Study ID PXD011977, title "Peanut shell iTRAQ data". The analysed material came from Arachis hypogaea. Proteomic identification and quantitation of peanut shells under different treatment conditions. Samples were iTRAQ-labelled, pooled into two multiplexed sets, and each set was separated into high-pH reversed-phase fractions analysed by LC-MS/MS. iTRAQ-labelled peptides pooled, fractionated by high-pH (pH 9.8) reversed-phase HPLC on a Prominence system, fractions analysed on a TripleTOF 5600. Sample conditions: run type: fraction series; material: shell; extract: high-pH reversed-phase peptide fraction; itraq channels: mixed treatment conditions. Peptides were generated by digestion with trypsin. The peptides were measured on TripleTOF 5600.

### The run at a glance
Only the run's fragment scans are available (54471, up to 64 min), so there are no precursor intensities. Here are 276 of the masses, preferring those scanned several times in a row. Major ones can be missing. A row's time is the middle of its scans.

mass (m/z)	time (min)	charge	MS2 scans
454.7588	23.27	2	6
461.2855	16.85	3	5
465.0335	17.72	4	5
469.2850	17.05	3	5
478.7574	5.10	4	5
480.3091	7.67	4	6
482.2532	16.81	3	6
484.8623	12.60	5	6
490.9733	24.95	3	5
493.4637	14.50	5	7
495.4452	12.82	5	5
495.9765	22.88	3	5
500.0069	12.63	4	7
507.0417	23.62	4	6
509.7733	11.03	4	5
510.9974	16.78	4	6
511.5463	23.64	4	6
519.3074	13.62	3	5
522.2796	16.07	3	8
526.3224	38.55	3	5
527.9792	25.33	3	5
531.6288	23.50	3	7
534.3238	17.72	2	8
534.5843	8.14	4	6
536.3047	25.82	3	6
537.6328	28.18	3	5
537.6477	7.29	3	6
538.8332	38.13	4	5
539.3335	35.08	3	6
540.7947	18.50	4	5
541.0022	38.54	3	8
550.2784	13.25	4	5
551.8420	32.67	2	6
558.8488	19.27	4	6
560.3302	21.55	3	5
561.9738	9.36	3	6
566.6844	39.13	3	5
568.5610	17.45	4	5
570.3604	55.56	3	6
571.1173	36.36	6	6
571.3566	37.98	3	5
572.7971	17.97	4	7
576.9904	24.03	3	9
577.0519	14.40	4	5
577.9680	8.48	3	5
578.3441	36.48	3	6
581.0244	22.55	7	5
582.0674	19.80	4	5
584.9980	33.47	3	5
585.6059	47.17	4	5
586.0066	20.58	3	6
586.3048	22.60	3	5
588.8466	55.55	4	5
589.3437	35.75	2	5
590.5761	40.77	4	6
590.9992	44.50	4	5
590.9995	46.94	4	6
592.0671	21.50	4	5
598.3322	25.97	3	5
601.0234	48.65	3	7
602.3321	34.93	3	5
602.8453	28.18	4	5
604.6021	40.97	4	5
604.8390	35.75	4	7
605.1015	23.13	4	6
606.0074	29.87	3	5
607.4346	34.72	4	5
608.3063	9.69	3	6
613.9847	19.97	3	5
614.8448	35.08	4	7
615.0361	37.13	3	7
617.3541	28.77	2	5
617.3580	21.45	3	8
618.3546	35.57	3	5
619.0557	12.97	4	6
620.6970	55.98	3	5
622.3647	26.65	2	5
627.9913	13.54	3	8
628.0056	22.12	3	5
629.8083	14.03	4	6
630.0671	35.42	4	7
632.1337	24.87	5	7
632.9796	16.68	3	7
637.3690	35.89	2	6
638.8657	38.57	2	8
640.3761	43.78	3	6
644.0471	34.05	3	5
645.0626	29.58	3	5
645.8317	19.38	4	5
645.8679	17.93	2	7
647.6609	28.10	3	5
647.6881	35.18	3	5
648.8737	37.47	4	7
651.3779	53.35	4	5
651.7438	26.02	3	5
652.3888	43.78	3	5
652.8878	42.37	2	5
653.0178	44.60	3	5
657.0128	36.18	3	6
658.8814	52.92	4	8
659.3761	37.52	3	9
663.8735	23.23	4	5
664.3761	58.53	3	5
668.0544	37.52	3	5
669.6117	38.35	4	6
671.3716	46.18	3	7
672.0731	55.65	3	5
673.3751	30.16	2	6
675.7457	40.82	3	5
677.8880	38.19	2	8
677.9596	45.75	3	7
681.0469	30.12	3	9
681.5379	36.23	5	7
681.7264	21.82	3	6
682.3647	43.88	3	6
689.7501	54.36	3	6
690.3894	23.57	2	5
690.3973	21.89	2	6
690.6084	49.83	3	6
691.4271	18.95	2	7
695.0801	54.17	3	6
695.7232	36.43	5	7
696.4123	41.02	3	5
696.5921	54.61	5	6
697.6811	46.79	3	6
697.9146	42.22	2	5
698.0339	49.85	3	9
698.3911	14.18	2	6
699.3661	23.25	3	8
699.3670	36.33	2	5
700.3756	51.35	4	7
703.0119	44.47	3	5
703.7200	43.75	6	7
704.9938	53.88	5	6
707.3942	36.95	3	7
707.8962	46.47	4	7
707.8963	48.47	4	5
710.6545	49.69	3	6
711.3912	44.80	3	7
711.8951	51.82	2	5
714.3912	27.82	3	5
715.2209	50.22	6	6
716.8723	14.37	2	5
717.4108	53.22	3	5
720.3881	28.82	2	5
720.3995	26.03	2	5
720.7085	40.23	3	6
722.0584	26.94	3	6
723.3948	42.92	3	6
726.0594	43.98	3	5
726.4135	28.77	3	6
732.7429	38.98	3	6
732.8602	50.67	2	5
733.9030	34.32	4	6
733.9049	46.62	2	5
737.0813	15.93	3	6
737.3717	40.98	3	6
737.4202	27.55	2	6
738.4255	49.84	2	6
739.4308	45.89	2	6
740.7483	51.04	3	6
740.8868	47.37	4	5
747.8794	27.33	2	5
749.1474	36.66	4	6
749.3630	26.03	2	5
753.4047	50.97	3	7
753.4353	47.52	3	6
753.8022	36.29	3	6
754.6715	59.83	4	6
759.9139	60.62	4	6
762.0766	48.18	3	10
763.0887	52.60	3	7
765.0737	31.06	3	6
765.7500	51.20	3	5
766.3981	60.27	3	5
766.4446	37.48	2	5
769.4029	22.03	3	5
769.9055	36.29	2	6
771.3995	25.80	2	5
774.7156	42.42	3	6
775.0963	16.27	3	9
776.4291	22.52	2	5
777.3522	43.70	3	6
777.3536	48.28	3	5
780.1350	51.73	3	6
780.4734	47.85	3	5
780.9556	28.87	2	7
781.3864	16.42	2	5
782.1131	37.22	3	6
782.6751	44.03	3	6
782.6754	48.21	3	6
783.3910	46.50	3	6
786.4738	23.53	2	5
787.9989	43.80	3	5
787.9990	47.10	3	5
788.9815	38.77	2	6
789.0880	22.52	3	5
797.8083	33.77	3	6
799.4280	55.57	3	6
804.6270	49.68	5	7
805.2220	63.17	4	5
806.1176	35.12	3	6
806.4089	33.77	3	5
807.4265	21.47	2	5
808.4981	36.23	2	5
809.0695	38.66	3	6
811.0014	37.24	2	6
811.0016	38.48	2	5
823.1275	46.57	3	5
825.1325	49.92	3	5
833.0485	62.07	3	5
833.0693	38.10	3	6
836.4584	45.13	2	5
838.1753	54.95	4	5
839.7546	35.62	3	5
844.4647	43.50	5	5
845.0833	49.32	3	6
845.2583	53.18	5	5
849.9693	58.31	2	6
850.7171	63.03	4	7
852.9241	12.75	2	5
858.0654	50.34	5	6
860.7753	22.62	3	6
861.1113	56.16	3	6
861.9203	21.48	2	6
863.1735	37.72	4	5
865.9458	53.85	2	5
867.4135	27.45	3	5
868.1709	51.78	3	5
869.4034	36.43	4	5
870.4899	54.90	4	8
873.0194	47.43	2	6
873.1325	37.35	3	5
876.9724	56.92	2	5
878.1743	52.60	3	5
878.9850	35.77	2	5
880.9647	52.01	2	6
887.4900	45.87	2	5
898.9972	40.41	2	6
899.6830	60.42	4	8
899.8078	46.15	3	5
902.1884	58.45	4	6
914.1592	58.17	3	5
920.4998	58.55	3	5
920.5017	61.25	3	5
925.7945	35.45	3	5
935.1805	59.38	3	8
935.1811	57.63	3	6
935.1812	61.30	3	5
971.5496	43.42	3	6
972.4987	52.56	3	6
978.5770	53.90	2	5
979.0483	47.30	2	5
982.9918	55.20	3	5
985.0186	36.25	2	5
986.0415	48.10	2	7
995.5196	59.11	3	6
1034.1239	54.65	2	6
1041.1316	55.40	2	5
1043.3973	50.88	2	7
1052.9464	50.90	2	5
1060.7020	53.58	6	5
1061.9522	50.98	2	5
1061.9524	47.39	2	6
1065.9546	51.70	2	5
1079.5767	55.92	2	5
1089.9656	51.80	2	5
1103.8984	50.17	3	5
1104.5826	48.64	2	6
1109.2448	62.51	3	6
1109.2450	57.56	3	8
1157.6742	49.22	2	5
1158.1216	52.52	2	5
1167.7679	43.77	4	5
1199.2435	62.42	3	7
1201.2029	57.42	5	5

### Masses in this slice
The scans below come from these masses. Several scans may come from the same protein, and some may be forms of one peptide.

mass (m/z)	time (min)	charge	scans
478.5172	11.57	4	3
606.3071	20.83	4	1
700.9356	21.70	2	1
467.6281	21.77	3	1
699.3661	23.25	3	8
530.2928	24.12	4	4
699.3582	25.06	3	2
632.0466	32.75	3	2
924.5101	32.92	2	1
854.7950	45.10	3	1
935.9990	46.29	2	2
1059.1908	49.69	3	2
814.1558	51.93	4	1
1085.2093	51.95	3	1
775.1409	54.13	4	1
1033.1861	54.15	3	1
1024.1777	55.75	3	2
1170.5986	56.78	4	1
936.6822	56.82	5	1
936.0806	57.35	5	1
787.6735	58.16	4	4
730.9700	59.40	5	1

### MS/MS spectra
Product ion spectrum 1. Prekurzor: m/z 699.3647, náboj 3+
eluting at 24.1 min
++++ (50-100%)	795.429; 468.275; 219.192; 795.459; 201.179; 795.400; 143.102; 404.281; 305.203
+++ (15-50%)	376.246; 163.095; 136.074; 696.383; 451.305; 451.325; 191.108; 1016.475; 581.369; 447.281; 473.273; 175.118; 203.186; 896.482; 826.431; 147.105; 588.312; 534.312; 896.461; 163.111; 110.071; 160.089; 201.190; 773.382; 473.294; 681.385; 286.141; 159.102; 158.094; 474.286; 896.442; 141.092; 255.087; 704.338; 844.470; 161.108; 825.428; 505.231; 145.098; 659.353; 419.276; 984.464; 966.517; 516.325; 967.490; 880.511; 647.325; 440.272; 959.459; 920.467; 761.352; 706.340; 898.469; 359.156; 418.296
Peak identities:
immonium Y	136.074
y1-NH3	158.094
y1	175.118
y5-NH3++	286.141
b1	468.275
b2	581.369
y5	588.312
y6	659.353
b3	696.383
y7	773.382
b4	825.428
y8-H2O	826.431
b5	896.461
y9	959.459
b6	967.490
y10	1016.475
Candidate peptides:
* [iTRAQ8plex]-YLN[Deamidated]EAALGDANADAINR | secure
Protein: Ribulose bisphosphate carboxylase/oxygenase activase, chloroplastic (Ahy_A03g011375, A0A445DQJ5)

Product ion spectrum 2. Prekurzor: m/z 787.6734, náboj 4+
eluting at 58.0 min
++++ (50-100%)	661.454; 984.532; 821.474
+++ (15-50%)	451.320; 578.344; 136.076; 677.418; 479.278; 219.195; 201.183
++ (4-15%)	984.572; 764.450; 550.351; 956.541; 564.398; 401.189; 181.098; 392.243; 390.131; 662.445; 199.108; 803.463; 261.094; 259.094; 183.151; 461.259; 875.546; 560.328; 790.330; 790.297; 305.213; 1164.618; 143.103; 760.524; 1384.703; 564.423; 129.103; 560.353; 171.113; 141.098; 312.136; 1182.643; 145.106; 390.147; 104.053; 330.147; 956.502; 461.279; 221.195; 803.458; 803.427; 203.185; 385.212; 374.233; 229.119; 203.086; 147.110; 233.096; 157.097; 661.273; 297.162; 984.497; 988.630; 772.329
Peak identities:
immonium M	104.053
internal VG-CO	129.103
immonium Y	136.076
internal VG	157.097
internal PT-CO	171.113
internal PT-H2O	181.098
internal PT	199.108
internal MA	203.086
internal LD	229.119
internal TM	233.096
internal EE	259.094
cleaved tag	305.213
internal PTM-H2O	312.136
internal PTM	330.147
internal MEE	390.131
b1	392.243
y1	451.320
b2-H2O	461.259
b2	479.278
a3	550.351
b3-H2O	560.328
y2	564.398
b3	578.344
internal PTMAME	661.273
y3	661.454
b4	677.418
y4	760.524
b5	764.450
b6-H2O	803.458
b6	821.474
y5	875.546
a7	956.541
b7	984.532
y6	988.630
b9-H2O	1164.618
b9	1182.643
b11	1384.703
Candidate peptides:
* [iTRAQ8plex]-SSVVSGYPTMAMEEMVGVLDVPLK[iTRAQ8plex] | secure
Protein: Amine oxidase (Ahy_B08g090339, A0A444Y056)

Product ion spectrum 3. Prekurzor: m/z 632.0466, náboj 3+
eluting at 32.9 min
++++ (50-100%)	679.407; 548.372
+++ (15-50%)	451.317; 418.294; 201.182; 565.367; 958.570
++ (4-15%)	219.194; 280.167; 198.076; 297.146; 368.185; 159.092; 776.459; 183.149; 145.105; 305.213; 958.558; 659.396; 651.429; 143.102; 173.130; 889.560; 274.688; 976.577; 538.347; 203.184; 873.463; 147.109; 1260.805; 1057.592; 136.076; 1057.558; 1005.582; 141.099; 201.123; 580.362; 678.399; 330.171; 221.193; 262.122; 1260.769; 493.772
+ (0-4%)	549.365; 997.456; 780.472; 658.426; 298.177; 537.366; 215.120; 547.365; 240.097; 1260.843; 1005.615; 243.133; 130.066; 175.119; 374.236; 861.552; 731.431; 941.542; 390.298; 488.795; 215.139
Peak identities:
internal IS-CO	173.130
internal IS	201.123
internal LE-CO	215.139
internal LE	243.133
y2++	274.688
internal PIS-H2O	280.167
internal PIS	298.177
cleaved tag	305.213
a1	390.298
b1	418.294
y1	451.317
a2	537.366
b2-H2O	547.365
y2	548.372
b2	565.367
y3-NH3	659.396
b3	679.407
b4	776.459
a5	861.552
b5	889.560
b6-H2O	958.570
b6	976.577
y6	1005.582
Candidate peptides:
* [iTRAQ8plex]-LFNPISLEQPK[iTRAQ8plex] | secure
Protein: Amine oxidase (Ahy_B08g090339, A0A444Y056)

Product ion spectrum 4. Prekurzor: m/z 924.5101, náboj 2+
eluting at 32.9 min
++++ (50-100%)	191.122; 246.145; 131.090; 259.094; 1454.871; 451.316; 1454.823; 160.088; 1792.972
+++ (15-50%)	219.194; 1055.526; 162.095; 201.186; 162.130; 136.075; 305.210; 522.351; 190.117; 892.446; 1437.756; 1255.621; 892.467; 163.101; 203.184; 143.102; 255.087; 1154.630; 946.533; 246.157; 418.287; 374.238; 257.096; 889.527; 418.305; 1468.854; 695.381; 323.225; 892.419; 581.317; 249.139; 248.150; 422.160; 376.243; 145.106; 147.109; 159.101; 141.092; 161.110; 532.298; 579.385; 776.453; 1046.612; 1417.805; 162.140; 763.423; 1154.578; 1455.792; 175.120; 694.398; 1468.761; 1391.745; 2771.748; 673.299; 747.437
Peak identities:
y1	175.120
y2	246.157
b1	418.305
b5	776.453
b6	889.527
Candidate peptides:
* [iTRAQ8plex]-LEAGTLNSLGVENAR | outside chance
* [iTRAQ8plex]-FEIGQQFENK[iTRAQ8plex] | outside chance

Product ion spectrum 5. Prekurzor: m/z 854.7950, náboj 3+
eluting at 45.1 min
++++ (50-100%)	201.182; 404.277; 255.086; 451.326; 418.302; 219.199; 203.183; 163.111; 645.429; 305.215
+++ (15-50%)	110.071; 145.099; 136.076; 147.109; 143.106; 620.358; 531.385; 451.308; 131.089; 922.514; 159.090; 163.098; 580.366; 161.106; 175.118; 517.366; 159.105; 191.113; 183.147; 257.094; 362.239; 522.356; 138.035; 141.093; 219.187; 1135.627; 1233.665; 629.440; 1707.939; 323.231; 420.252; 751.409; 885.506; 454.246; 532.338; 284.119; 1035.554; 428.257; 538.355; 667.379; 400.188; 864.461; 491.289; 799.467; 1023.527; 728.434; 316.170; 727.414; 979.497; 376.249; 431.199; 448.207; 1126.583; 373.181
Peak identities:
cleaved tag	305.215
b1	404.277
y1	451.326
y6-NH3++	491.289
y2	580.366
b3	620.358
b4	751.409
y5	885.506
b7	1035.554
Candidate peptides:
* [iTRAQ8plex]-VSEMLGNVNTSGALSAFEK[iTRAQ8plex] | probable
Protein: Membrane-associated 30 kDa protein (Ahy_B03g068186, A0A445A929)

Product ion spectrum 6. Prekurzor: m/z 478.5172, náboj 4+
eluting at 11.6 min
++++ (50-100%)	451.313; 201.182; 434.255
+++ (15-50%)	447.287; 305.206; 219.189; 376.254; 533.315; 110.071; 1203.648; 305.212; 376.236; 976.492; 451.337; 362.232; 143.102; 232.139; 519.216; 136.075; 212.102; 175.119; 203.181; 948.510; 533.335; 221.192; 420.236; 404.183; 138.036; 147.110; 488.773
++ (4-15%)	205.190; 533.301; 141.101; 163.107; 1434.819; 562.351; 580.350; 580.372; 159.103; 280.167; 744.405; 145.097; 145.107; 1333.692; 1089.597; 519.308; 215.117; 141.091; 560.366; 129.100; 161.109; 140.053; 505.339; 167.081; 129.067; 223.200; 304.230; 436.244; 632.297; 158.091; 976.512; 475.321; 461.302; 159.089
Peak identities:
immonium W	159.089
cleaved tag	305.212
b1	376.254
y1	451.313
y2-NH3	562.351
b5	976.512
b6	1089.597
b7	1203.648
Candidate peptides:
* [iTRAQ8plex]-AWREELNEQK[iTRAQ8plex] | favoured
Protein: Acetolactate synthase (Ahy_A10g051061, A0A445BBD5), if the peptide is right

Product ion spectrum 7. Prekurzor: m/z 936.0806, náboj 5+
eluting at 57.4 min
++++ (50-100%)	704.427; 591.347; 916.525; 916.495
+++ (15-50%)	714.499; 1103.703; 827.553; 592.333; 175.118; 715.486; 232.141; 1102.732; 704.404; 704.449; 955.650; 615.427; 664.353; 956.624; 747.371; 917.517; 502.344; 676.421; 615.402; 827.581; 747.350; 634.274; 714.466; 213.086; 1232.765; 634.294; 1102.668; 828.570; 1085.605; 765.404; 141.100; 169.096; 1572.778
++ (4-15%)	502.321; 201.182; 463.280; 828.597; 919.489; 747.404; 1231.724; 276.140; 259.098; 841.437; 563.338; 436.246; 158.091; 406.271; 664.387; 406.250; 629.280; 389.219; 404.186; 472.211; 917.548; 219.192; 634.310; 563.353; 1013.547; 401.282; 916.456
Peak identities:
y1-NH3	158.091
y1	175.118
y2	232.141
y4	404.186
b1	436.246
y6	634.274
b3	664.353
y7	747.371
b4-H2O	747.404
b4	765.404
b6	919.489
Candidate peptides:
* [iTRAQ8plex]-MLDTPGPYLLDVIVPHQEHVLPMIPANGSFEDVITEGDGR | uncertain
Protein: Acetolactate synthase (Ahy_A10g051061, A0A445BBD5), if the peptide is right
Probable co-eluting peptide: [iTRAQ8plex]-TGQLPDPASTDNAEFQIVLTIIR, charge 3, m/z 935.18; its peaks: y3 401.282, b2 463.280, b6 916.495, b7 1013.547, y10 1231.724, b13 1572.778

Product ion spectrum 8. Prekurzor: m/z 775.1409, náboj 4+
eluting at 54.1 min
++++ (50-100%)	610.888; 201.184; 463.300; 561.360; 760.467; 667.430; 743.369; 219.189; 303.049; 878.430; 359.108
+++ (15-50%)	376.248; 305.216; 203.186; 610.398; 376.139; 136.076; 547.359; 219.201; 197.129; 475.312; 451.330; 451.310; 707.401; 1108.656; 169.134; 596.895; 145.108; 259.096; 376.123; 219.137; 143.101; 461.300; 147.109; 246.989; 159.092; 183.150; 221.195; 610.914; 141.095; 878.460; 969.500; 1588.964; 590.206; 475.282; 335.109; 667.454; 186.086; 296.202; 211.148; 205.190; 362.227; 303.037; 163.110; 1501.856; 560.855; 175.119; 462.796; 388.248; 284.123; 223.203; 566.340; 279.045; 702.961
Peak identities:
immonium Y	136.076
immonium W	159.092
y1	175.119
b1	362.227
b2	461.300
a3	547.359
y6	743.369
b6	878.430
Candidate peptides:
* [iTRAQ8plex]-GVNMGDLAC[Carbamidomethyl]LPISSGWYDLPVEENR selected as M+1 | uncertain
Protein: Amine oxidase (Ahy_B08g090339, A0A444Y056), if the peptide is right

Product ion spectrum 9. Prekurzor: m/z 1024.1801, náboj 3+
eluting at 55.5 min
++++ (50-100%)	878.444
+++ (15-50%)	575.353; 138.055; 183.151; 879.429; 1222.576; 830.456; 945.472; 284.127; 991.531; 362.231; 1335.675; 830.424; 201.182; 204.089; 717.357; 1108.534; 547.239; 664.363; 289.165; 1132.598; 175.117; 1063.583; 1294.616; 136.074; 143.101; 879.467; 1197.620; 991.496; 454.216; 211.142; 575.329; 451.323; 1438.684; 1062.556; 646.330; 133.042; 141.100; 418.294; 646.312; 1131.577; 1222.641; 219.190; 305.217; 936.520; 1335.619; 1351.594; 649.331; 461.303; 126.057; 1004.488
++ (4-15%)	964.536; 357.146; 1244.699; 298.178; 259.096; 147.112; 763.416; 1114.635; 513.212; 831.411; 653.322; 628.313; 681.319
Peak identities:
immonium C(cam)	133.042
immonium Y	136.074
y1	175.117
internal EE	259.096
y2	289.165
internal PIS	298.178
b1	362.231
b2	461.303
y4	547.239
b3	575.353
y5-H2O	628.313
y5	646.312
y6	717.357
b5	763.416
y7	830.424
b6	878.444
y8	945.472
b7	991.531
b8	1062.556
y9	1108.534
b9	1222.576
y10	1294.616
b10	1335.675
y12	1438.684
Candidate peptides:
* [iTRAQ8plex]-GVNMGDLAC[Carbamidomethyl]LPISSGWYDLAVEENR | probable
Protein: a variant or close relative of Amine oxidase (Ahy_B08g090339, A0A444Y056)

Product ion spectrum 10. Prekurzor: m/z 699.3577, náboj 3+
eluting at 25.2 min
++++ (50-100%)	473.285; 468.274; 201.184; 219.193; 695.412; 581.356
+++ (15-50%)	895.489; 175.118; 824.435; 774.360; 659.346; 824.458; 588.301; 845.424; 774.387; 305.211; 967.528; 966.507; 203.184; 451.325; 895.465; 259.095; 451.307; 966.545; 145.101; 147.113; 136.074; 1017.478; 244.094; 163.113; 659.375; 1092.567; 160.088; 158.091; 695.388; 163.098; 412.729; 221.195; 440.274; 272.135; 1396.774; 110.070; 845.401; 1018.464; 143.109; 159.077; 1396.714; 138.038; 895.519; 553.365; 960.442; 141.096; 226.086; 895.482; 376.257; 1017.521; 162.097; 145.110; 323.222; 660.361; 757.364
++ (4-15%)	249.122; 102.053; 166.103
The same precursor as scan 1. A modification may sit on another residue here, which would move the fragments between the two sites. Recurring here: that scan's b1, b2, y1, y5 and y6.
Peak identities:
immonium E	102.053
immonium Y	136.074
y1-NH3	158.091
y1	175.118
internal GDA	244.094
y2-NH3	272.135
cleaved tag	305.211
a1	440.274
b1	468.274
y4	473.285
a2	553.365
b2	581.356
y5	588.301
y6	659.346
b3	695.412
y7	774.387
b4	824.435
y8	845.401
b5	895.482
y9	960.442
b6	966.507
y10	1017.478
Candidate peptides:
* [iTRAQ8plex]-YLNEAALGDAN[Deamidated]ADAINR | secure
Protein: Ribulose bisphosphate carboxylase/oxygenase activase, chloroplastic (Ahy_A03g011375, A0A445DQJ5)

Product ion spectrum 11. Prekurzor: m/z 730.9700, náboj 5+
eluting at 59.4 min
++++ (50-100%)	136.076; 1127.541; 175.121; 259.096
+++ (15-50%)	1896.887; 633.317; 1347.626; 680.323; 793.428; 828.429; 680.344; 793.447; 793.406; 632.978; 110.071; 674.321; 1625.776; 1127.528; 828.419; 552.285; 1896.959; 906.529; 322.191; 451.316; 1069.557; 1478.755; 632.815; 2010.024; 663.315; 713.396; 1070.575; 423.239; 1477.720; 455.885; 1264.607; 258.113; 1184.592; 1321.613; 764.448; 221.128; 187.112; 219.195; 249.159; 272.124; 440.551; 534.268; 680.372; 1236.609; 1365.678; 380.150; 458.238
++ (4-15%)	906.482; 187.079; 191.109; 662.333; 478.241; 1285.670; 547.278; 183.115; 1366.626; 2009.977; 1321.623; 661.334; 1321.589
Peak identities:
immonium H	110.071
immonium Y	136.076
y1	175.121
internal VGD	272.124
y2	322.191
y3	423.239
b9+++	455.885
b5++	458.238
y4-H2O	534.268
y4	552.285
b14+++	632.978
b14+++ M+1	633.317
y5-H2O	662.333
y5-NH3	663.315
b9-H2O++	674.321
y5	680.344
b3	713.396
y6	793.428
b4	828.429
y8	1069.557
b7	1127.541
y9	1184.592
a8	1236.609
b8	1264.607
b9-H2O	1347.626
b24-NH3++	1477.720
b10	1478.755
b11	1625.776
b14	1896.887
b15	2009.977
Candidate peptides:
* [iTRAQ8plex]-RHDDSPDHTIFVGDLAADVTDYLLQETFR | secure
Protein: RRM domain-containing protein (Ahy_B04g069425, A0A444ZCM0)

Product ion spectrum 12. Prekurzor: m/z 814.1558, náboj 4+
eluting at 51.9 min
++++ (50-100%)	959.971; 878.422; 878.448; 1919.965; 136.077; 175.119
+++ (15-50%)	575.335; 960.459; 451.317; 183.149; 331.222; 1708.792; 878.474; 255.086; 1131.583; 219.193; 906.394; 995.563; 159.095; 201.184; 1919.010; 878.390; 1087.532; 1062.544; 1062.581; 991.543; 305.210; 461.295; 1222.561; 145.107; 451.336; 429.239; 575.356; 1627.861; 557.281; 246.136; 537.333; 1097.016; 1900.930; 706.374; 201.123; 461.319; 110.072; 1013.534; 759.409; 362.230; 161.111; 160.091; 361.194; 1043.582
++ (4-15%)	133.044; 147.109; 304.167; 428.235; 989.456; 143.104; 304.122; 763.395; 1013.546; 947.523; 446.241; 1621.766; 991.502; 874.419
Peak identities:
immonium Y	136.077
immonium W	159.095
y1	175.119
cleaved tag	305.210
y2	331.222
b1	362.230
y3-H2O	428.235
y3	446.241
b2	461.295
y4-H2O	557.281
b3	575.356
b4	706.374
b5	763.395
b6	878.422
y16++	959.971
b7	991.502
y8	1013.534
b8	1062.544
y18-H2O++	1087.532
b9	1222.561
y13	1621.766
y14	1708.792
y16-H2O	1900.930
Candidate peptides:
* [iTRAQ8plex]-GVNMGDLAC[Carbamidomethyl]LPISSGWYDLPVEEN[Deamidated]RR | probable
Protein: Amine oxidase (Ahy_B08g090339, A0A444Y056)

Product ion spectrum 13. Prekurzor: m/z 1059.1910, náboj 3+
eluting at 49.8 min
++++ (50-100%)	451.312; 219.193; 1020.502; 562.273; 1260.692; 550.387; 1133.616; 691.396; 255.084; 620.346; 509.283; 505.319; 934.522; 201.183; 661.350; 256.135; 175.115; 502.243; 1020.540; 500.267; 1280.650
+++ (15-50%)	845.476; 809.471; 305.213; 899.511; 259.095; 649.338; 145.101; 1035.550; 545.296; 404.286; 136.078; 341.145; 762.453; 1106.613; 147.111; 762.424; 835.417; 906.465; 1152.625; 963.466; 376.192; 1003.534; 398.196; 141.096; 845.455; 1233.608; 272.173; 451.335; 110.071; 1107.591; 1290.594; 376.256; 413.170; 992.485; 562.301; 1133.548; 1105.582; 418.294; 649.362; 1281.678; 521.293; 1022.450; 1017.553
Peak identities:
immonium Y	136.078
cleaved tag	305.213
y3	376.192
b2	521.293
y4	562.273
b3	649.338
y5	661.350
b4	835.417
b5	906.465
b6	963.466
y8	1003.534
b7	1020.502
y10	1233.608
b9	1280.650
y11	1290.594
Candidate peptides:
* [iTRAQ8plex]-SEQWAGGLFVYQSQGDDTLQVWSNR | secure
Protein: Amine oxidase (Ahy_B08g090339, A0A444Y056)

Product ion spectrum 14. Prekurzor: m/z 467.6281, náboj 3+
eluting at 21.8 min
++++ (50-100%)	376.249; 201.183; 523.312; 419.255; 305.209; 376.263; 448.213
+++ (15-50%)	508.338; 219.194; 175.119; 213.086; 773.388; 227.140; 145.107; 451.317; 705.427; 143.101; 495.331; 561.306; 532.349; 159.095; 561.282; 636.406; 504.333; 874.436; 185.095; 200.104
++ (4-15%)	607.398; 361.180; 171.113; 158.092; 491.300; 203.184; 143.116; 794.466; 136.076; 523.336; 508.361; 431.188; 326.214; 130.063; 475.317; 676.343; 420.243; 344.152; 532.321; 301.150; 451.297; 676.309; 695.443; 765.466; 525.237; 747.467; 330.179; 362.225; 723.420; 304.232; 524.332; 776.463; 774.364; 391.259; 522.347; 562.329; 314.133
Peak identities:
cleaved tag	305.209
b1	376.249
y1	451.317
a2	495.331
y2	508.338
b2	523.312
y3	607.398
b3	636.406
b4-H2O	705.427
b4	723.420
y5-H2O	747.467
y5	765.466
b5-H2O	776.463
b5	794.466
Candidate peptides:
* [iTRAQ8plex]-AFLSAVGK[iTRAQ8plex] | secure
Protein: Subtilisin-like protease SBT5.3 (Ahy_B04g069032, A0A444ZBE7)

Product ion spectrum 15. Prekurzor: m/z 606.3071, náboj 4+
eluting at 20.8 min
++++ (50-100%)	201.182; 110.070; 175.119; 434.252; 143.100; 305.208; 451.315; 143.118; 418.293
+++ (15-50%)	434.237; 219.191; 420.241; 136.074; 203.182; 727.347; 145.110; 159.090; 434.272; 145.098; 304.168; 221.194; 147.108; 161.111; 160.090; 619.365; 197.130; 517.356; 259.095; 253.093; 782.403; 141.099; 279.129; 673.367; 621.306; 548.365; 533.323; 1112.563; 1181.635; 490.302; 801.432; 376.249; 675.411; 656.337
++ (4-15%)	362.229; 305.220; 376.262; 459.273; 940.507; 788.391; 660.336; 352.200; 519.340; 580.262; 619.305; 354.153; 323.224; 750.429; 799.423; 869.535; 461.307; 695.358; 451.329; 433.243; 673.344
Peak identities: none made
Candidate peptides: no peptide assigned

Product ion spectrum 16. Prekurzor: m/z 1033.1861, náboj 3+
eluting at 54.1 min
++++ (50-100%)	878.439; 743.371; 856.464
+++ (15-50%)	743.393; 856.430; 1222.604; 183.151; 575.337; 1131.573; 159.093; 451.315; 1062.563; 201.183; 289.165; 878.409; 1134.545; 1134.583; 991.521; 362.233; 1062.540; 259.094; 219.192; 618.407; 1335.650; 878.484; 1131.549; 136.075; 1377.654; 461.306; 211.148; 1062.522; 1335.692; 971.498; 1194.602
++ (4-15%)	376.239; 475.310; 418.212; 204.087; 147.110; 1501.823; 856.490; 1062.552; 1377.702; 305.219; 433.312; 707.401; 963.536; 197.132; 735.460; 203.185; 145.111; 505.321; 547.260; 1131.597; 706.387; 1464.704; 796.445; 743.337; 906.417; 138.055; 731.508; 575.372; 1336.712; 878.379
Peak identities:
immonium Y	136.075
immonium W	159.093
internal PV	197.132
internal EE	259.094
y2	289.165
b1	362.233
y3	418.212
a2	433.312
b2	461.306
y4	547.260
b3	575.337
b4	706.387
y6	743.371
y7	856.464
b6	878.439
y8	971.498
b7	991.521
b8	1062.552
y9	1134.545
a9	1194.602
b9	1222.604
b10	1335.650
y11	1377.654
y12	1464.704
Candidate peptides:
* [iTRAQ8plex]-GVNMGDLAC[Carbamidomethyl]LPISSGWYDLPVEENR selected as M+1 | secure
Protein: Amine oxidase (Ahy_B08g090339, A0A444Y056)

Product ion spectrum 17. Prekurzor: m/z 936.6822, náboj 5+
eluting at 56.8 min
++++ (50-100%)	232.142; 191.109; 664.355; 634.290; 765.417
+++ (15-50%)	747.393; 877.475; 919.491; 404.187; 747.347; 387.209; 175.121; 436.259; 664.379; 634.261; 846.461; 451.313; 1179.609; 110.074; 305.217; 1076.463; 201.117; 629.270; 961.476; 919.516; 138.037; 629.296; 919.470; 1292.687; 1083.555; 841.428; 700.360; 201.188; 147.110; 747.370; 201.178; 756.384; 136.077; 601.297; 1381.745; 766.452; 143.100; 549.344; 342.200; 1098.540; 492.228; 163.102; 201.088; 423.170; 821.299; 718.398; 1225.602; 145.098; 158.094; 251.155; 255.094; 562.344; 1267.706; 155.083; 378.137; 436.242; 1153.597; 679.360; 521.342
Peak identities:
immonium H	110.074
immonium Y	136.077
y1-NH3	158.094
y1	175.121
y2	232.142
cleaved tag	305.217
y4	404.187
b1	436.259
a2	521.342
b2	549.344
y6	634.290
b3	664.355
y7	747.370
b4-H2O	747.393
b4	765.417
b6	919.491
y9	961.476
b18-NH3++	1153.597
b8	1179.609
b9	1292.687
Candidate peptides:
* [iTRAQ8plex]-MLDTPGPYLLDVIVPHQEHVLPMIPANGSFEDVITEGDGR selected as M+3 | uncertain
* [iTRAQ8plex]-MLDTPGPYLLDVIVPHQEHVLPMIPAN[Deamidated]GSFEDVITEGDGR selected as M+2 | outside chance
Protein: Acetolactate synthase (Ahy_A10g051061, A0A445BBD5)

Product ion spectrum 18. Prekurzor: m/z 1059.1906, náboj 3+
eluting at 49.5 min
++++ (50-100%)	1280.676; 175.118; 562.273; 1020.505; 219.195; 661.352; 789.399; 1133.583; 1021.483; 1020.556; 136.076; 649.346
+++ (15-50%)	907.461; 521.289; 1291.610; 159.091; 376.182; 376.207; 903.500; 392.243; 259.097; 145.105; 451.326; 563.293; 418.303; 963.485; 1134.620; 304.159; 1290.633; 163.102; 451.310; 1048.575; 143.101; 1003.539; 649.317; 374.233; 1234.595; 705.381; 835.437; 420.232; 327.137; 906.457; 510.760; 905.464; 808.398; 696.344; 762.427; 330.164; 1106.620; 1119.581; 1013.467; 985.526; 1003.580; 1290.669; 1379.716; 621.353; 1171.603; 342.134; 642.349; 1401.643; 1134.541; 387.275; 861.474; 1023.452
Same precursor as scan 13 and at about the same time. Recurring here: that scan's b4, b5, b6, b7, b9, y4, y5 and y8.
Peak identities:
immonium Y	136.076
immonium W	159.091
y1	175.118
internal DTL	330.164
b1	392.243
b2	521.289
y4	562.273
a3	621.353
b3	649.346
y5	661.352
y6	789.399
b4	835.437
b5	906.457
b6	963.485
y8-H2O	985.526
y8	1003.539
y17-NH3++	1013.467
b7	1020.505
b8	1133.583
b9	1280.676
y11	1290.633
b10	1379.716
y12-NH3	1401.643
Candidate peptides:
* [iTRAQ8plex]-SEQWAGGLFVYQSQGDDTLQVWSNR | secure
Protein: Amine oxidase (Ahy_B08g090339, A0A444Y056)

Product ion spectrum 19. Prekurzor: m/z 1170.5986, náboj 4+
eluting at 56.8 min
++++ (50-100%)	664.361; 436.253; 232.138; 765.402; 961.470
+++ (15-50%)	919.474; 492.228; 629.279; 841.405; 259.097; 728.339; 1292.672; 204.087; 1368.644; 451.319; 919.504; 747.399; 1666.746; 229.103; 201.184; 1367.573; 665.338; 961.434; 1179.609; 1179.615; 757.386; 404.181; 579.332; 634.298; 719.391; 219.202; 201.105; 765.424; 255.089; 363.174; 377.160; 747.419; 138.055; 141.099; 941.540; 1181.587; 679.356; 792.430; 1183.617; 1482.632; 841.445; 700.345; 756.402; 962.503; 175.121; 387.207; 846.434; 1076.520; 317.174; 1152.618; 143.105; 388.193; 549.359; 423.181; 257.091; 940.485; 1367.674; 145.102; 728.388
Peak identities:
y1	175.121
y2	232.138
internal PHQ	363.174
y4	404.181
b1	436.253
internal PHQEH	629.279
b3	664.361
internal PHQEHV	728.339
b4-H2O	747.399
b4	765.402
y8	846.434
b6	919.474
y9	961.470
b8	1179.609
b9	1292.672
Candidate peptides:
* [iTRAQ8plex]-MLDTPGPYLLDVIVPHQEHVLPMIPAN[Deamidated]GSFEDVITEGDGR selected as M+2 | uncertain
* [iTRAQ8plex]-MLDTPGPYLLDVIVPHQEHVLPMIPANGSFEDVITEGDGR selected as M+3 | outside chance
Protein: Acetolactate synthase (Ahy_A10g051061, A0A445BBD5)

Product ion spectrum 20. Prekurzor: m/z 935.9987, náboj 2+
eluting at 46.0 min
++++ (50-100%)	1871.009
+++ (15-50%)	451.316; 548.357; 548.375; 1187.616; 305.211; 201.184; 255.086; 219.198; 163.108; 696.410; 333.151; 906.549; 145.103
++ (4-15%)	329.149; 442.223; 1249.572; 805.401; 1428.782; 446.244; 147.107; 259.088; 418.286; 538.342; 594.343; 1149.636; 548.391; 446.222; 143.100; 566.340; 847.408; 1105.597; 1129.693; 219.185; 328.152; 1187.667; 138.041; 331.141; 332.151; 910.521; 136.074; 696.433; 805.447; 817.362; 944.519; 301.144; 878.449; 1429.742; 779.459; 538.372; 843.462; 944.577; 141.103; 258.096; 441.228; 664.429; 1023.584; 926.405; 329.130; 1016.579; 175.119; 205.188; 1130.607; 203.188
Peak identities: none made
Candidate peptides: unknown

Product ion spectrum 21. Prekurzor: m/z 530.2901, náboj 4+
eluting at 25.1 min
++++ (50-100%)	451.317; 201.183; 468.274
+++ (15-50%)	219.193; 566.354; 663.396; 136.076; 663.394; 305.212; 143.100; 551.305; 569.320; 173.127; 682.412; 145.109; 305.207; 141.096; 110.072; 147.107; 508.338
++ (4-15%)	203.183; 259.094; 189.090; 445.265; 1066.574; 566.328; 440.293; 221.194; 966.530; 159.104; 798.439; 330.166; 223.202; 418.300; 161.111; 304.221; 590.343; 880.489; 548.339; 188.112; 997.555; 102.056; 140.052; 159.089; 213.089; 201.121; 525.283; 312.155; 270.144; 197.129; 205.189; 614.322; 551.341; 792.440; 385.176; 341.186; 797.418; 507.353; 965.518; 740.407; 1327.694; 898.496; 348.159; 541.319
Peak identities:
immonium E	102.056
immonium Y	136.076
cleaved tag	305.212
internal TLN[Deamidated]-H2O	312.155
internal TLN[Deamidated]	330.166
y1	451.317
b1	468.274
a2	541.319
y2-H2O	548.339
b2-H2O	551.305
y2	566.354
b2	569.320
y3	663.396
b3	682.412
y4	792.440
b5-H2O	880.489
b5	898.496
b6	997.555
b7-H2O	1066.574
Candidate peptides:
* [iTRAQ8plex]-YTLN[Deamidated]TVSLEEPDK[iTRAQ8plex] | probable
Protein: Amine oxidase (Ahy_B08g090339, A0A444Y056)

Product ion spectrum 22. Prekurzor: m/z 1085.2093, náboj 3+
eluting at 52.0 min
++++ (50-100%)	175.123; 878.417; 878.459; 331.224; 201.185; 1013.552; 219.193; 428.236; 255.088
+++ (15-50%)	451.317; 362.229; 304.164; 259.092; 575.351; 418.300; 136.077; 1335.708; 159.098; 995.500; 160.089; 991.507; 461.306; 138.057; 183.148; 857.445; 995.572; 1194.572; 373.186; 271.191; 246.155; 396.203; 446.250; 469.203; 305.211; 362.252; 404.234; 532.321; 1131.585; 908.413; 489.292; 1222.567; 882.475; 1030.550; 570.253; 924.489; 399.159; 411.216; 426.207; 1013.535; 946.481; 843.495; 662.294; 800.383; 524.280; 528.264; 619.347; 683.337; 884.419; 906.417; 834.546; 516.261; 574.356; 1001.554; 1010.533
The same neutral mass as scan 12, at another charge and at about the same time. The peaks in common include scan 12's b2, b3, b6, b7, b9, y2, y3 and y8.
Peak identities:
immonium Y	136.077
cleaved tag	305.211
y2	331.224
b1	362.229
y3-H2O	428.236
y3	446.250
b2	461.306
b3	575.351
b6	878.417
b7	991.507
y8	1013.535
b9	1222.567
Candidate peptides:
* [iTRAQ8plex]-GVNMGDLAC[Carbamidomethyl]LPISSGWYDLPVEEN[Deamidated]RR | uncertain
* [iTRAQ8plex]-GVNMGDLAC[Carbamidomethyl]LPISSGWYDLPVEENRR selected as M+1 | outside chance
Protein: Amine oxidase (Ahy_B08g090339, A0A444Y056)

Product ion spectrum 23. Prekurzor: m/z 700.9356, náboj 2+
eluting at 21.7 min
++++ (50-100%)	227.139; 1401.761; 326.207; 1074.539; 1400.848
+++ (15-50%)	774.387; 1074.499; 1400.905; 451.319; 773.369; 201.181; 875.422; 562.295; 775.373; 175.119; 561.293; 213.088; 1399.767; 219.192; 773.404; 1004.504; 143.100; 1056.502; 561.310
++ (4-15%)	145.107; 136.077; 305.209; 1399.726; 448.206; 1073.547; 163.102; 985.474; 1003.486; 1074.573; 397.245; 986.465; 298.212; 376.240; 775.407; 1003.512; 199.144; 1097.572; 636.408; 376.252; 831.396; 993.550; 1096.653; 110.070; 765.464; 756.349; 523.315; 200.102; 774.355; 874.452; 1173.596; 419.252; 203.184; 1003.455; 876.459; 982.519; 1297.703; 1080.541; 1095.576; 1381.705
Same neutral mass as scan 14, in a different charge state and at about the same time. The peaks in common include scan 14's b1, b2, b3, y1 and y5.
Peak identities:
b1	376.252
y1	451.319
b2	523.315
b3	636.408
y5	765.464
Candidate peptides:
* [iTRAQ8plex]-AFLSAVGK[iTRAQ8plex] | probable
Protein: Subtilisin-like protease SBT5.3 (Ahy_B04g069032, A0A444ZBE7)

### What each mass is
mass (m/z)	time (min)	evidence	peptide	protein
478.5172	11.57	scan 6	[iTRAQ8plex]-AWREELNEQK[iTRAQ8plex] (uncertain)	Acetolactate synthase (A0A445BBD5), if the peptide is right
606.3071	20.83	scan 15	no label	-
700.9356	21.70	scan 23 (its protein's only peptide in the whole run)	[iTRAQ8plex]-AFLSAVGK[iTRAQ8plex]	Subtilisin-like protease SBT5.3 (A0A444ZBE7) (rests on one peptide)
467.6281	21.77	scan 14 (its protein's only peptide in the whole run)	[iTRAQ8plex]-AFLSAVGK[iTRAQ8plex]	Subtilisin-like protease SBT5.3 (A0A444ZBE7) (rests on one peptide)
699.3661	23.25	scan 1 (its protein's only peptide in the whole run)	[iTRAQ8plex]-YLN[Deamidated]EAALGDANADAINR	Ribulose bisphosphate carboxylase/oxygenase activase, chloroplastic (A0A445DQJ5) (rests on one peptide)
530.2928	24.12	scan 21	[iTRAQ8plex]-YTLN[Deamidated]TVSLEEPDK[iTRAQ8plex]	Amine oxidase (A0A444Y056)
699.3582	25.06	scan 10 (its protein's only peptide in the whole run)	[iTRAQ8plex]-YLNEAALGDAN[Deamidated]ADAINR	Ribulose bisphosphate carboxylase/oxygenase activase, chloroplastic (A0A445DQJ5) (rests on one peptide)
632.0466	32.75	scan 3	[iTRAQ8plex]-LFNPISLEQPK[iTRAQ8plex]	Amine oxidase (A0A444Y056)
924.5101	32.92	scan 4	[iTRAQ8plex]-LEAGTLNSLGVENAR (only a guess)	-
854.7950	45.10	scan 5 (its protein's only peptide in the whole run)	[iTRAQ8plex]-VSEMLGNVNTSGALSAFEK[iTRAQ8plex]	Membrane-associated 30 kDa protein (A0A445A929) (rests on one peptide)
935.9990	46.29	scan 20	no label	-
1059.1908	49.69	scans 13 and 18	[iTRAQ8plex]-SEQWAGGLFVYQSQGDDTLQVWSNR	Amine oxidase (A0A444Y056)
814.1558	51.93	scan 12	[iTRAQ8plex]-GVNMGDLAC[Carbamidomethyl]LPISSGWYDLPVEEN[Deamidated]RR	Amine oxidase (A0A444Y056)
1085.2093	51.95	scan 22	[iTRAQ8plex]-GVNMGDLAC[Carbamidomethyl]LPISSGWYDLPVEEN[Deamidated]RR (uncertain)	Amine oxidase (A0A444Y056)
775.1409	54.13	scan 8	[iTRAQ8plex]-GVNMGDLAC[Carbamidomethyl]LPISSGWYDLPVEENR selected as M+1 (uncertain)	Amine oxidase (A0A444Y056), if the peptide is right
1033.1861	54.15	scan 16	[iTRAQ8plex]-GVNMGDLAC[Carbamidomethyl]LPISSGWYDLPVEENR selected as M+1	Amine oxidase (A0A444Y056)
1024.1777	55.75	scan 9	[iTRAQ8plex]-GVNMGDLAC[Carbamidomethyl]LPISSGWYDLAVEENR	a variant or close relative of Amine oxidase (A0A444Y056)
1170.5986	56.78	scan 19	[iTRAQ8plex]-MLDTPGPYLLDVIVPHQEHVLPMIPAN[Deamidated]GSFEDVITEGDGR selected as M+2 (uncertain)	Acetolactate synthase (A0A445BBD5)
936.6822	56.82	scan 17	[iTRAQ8plex]-MLDTPGPYLLDVIVPHQEHVLPMIPANGSFEDVITEGDGR selected as M+3 (uncertain)	Acetolactate synthase (A0A445BBD5)
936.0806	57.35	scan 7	[iTRAQ8plex]-MLDTPGPYLLDVIVPHQEHVLPMIPANGSFEDVITEGDGR (uncertain)	Acetolactate synthase (A0A445BBD5), if the peptide is right
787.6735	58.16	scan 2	[iTRAQ8plex]-SSVVSGYPTMAMEEMVGVLDVPLK[iTRAQ8plex]	Amine oxidase (A0A444Y056)
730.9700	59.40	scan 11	[iTRAQ8plex]-RHDDSPDHTIFVGDLAADVTDYLLQETFR	RRM domain-containing protein (A0A444ZCM0)

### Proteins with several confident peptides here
- Scans 2, 3, 9, 12, 13, 16, 18, 21 and 22: 7 peptides of Amine oxidase (Ahy_B08g090339, A0A444Y056) or of its close relatives. Scan 8 may belong here too.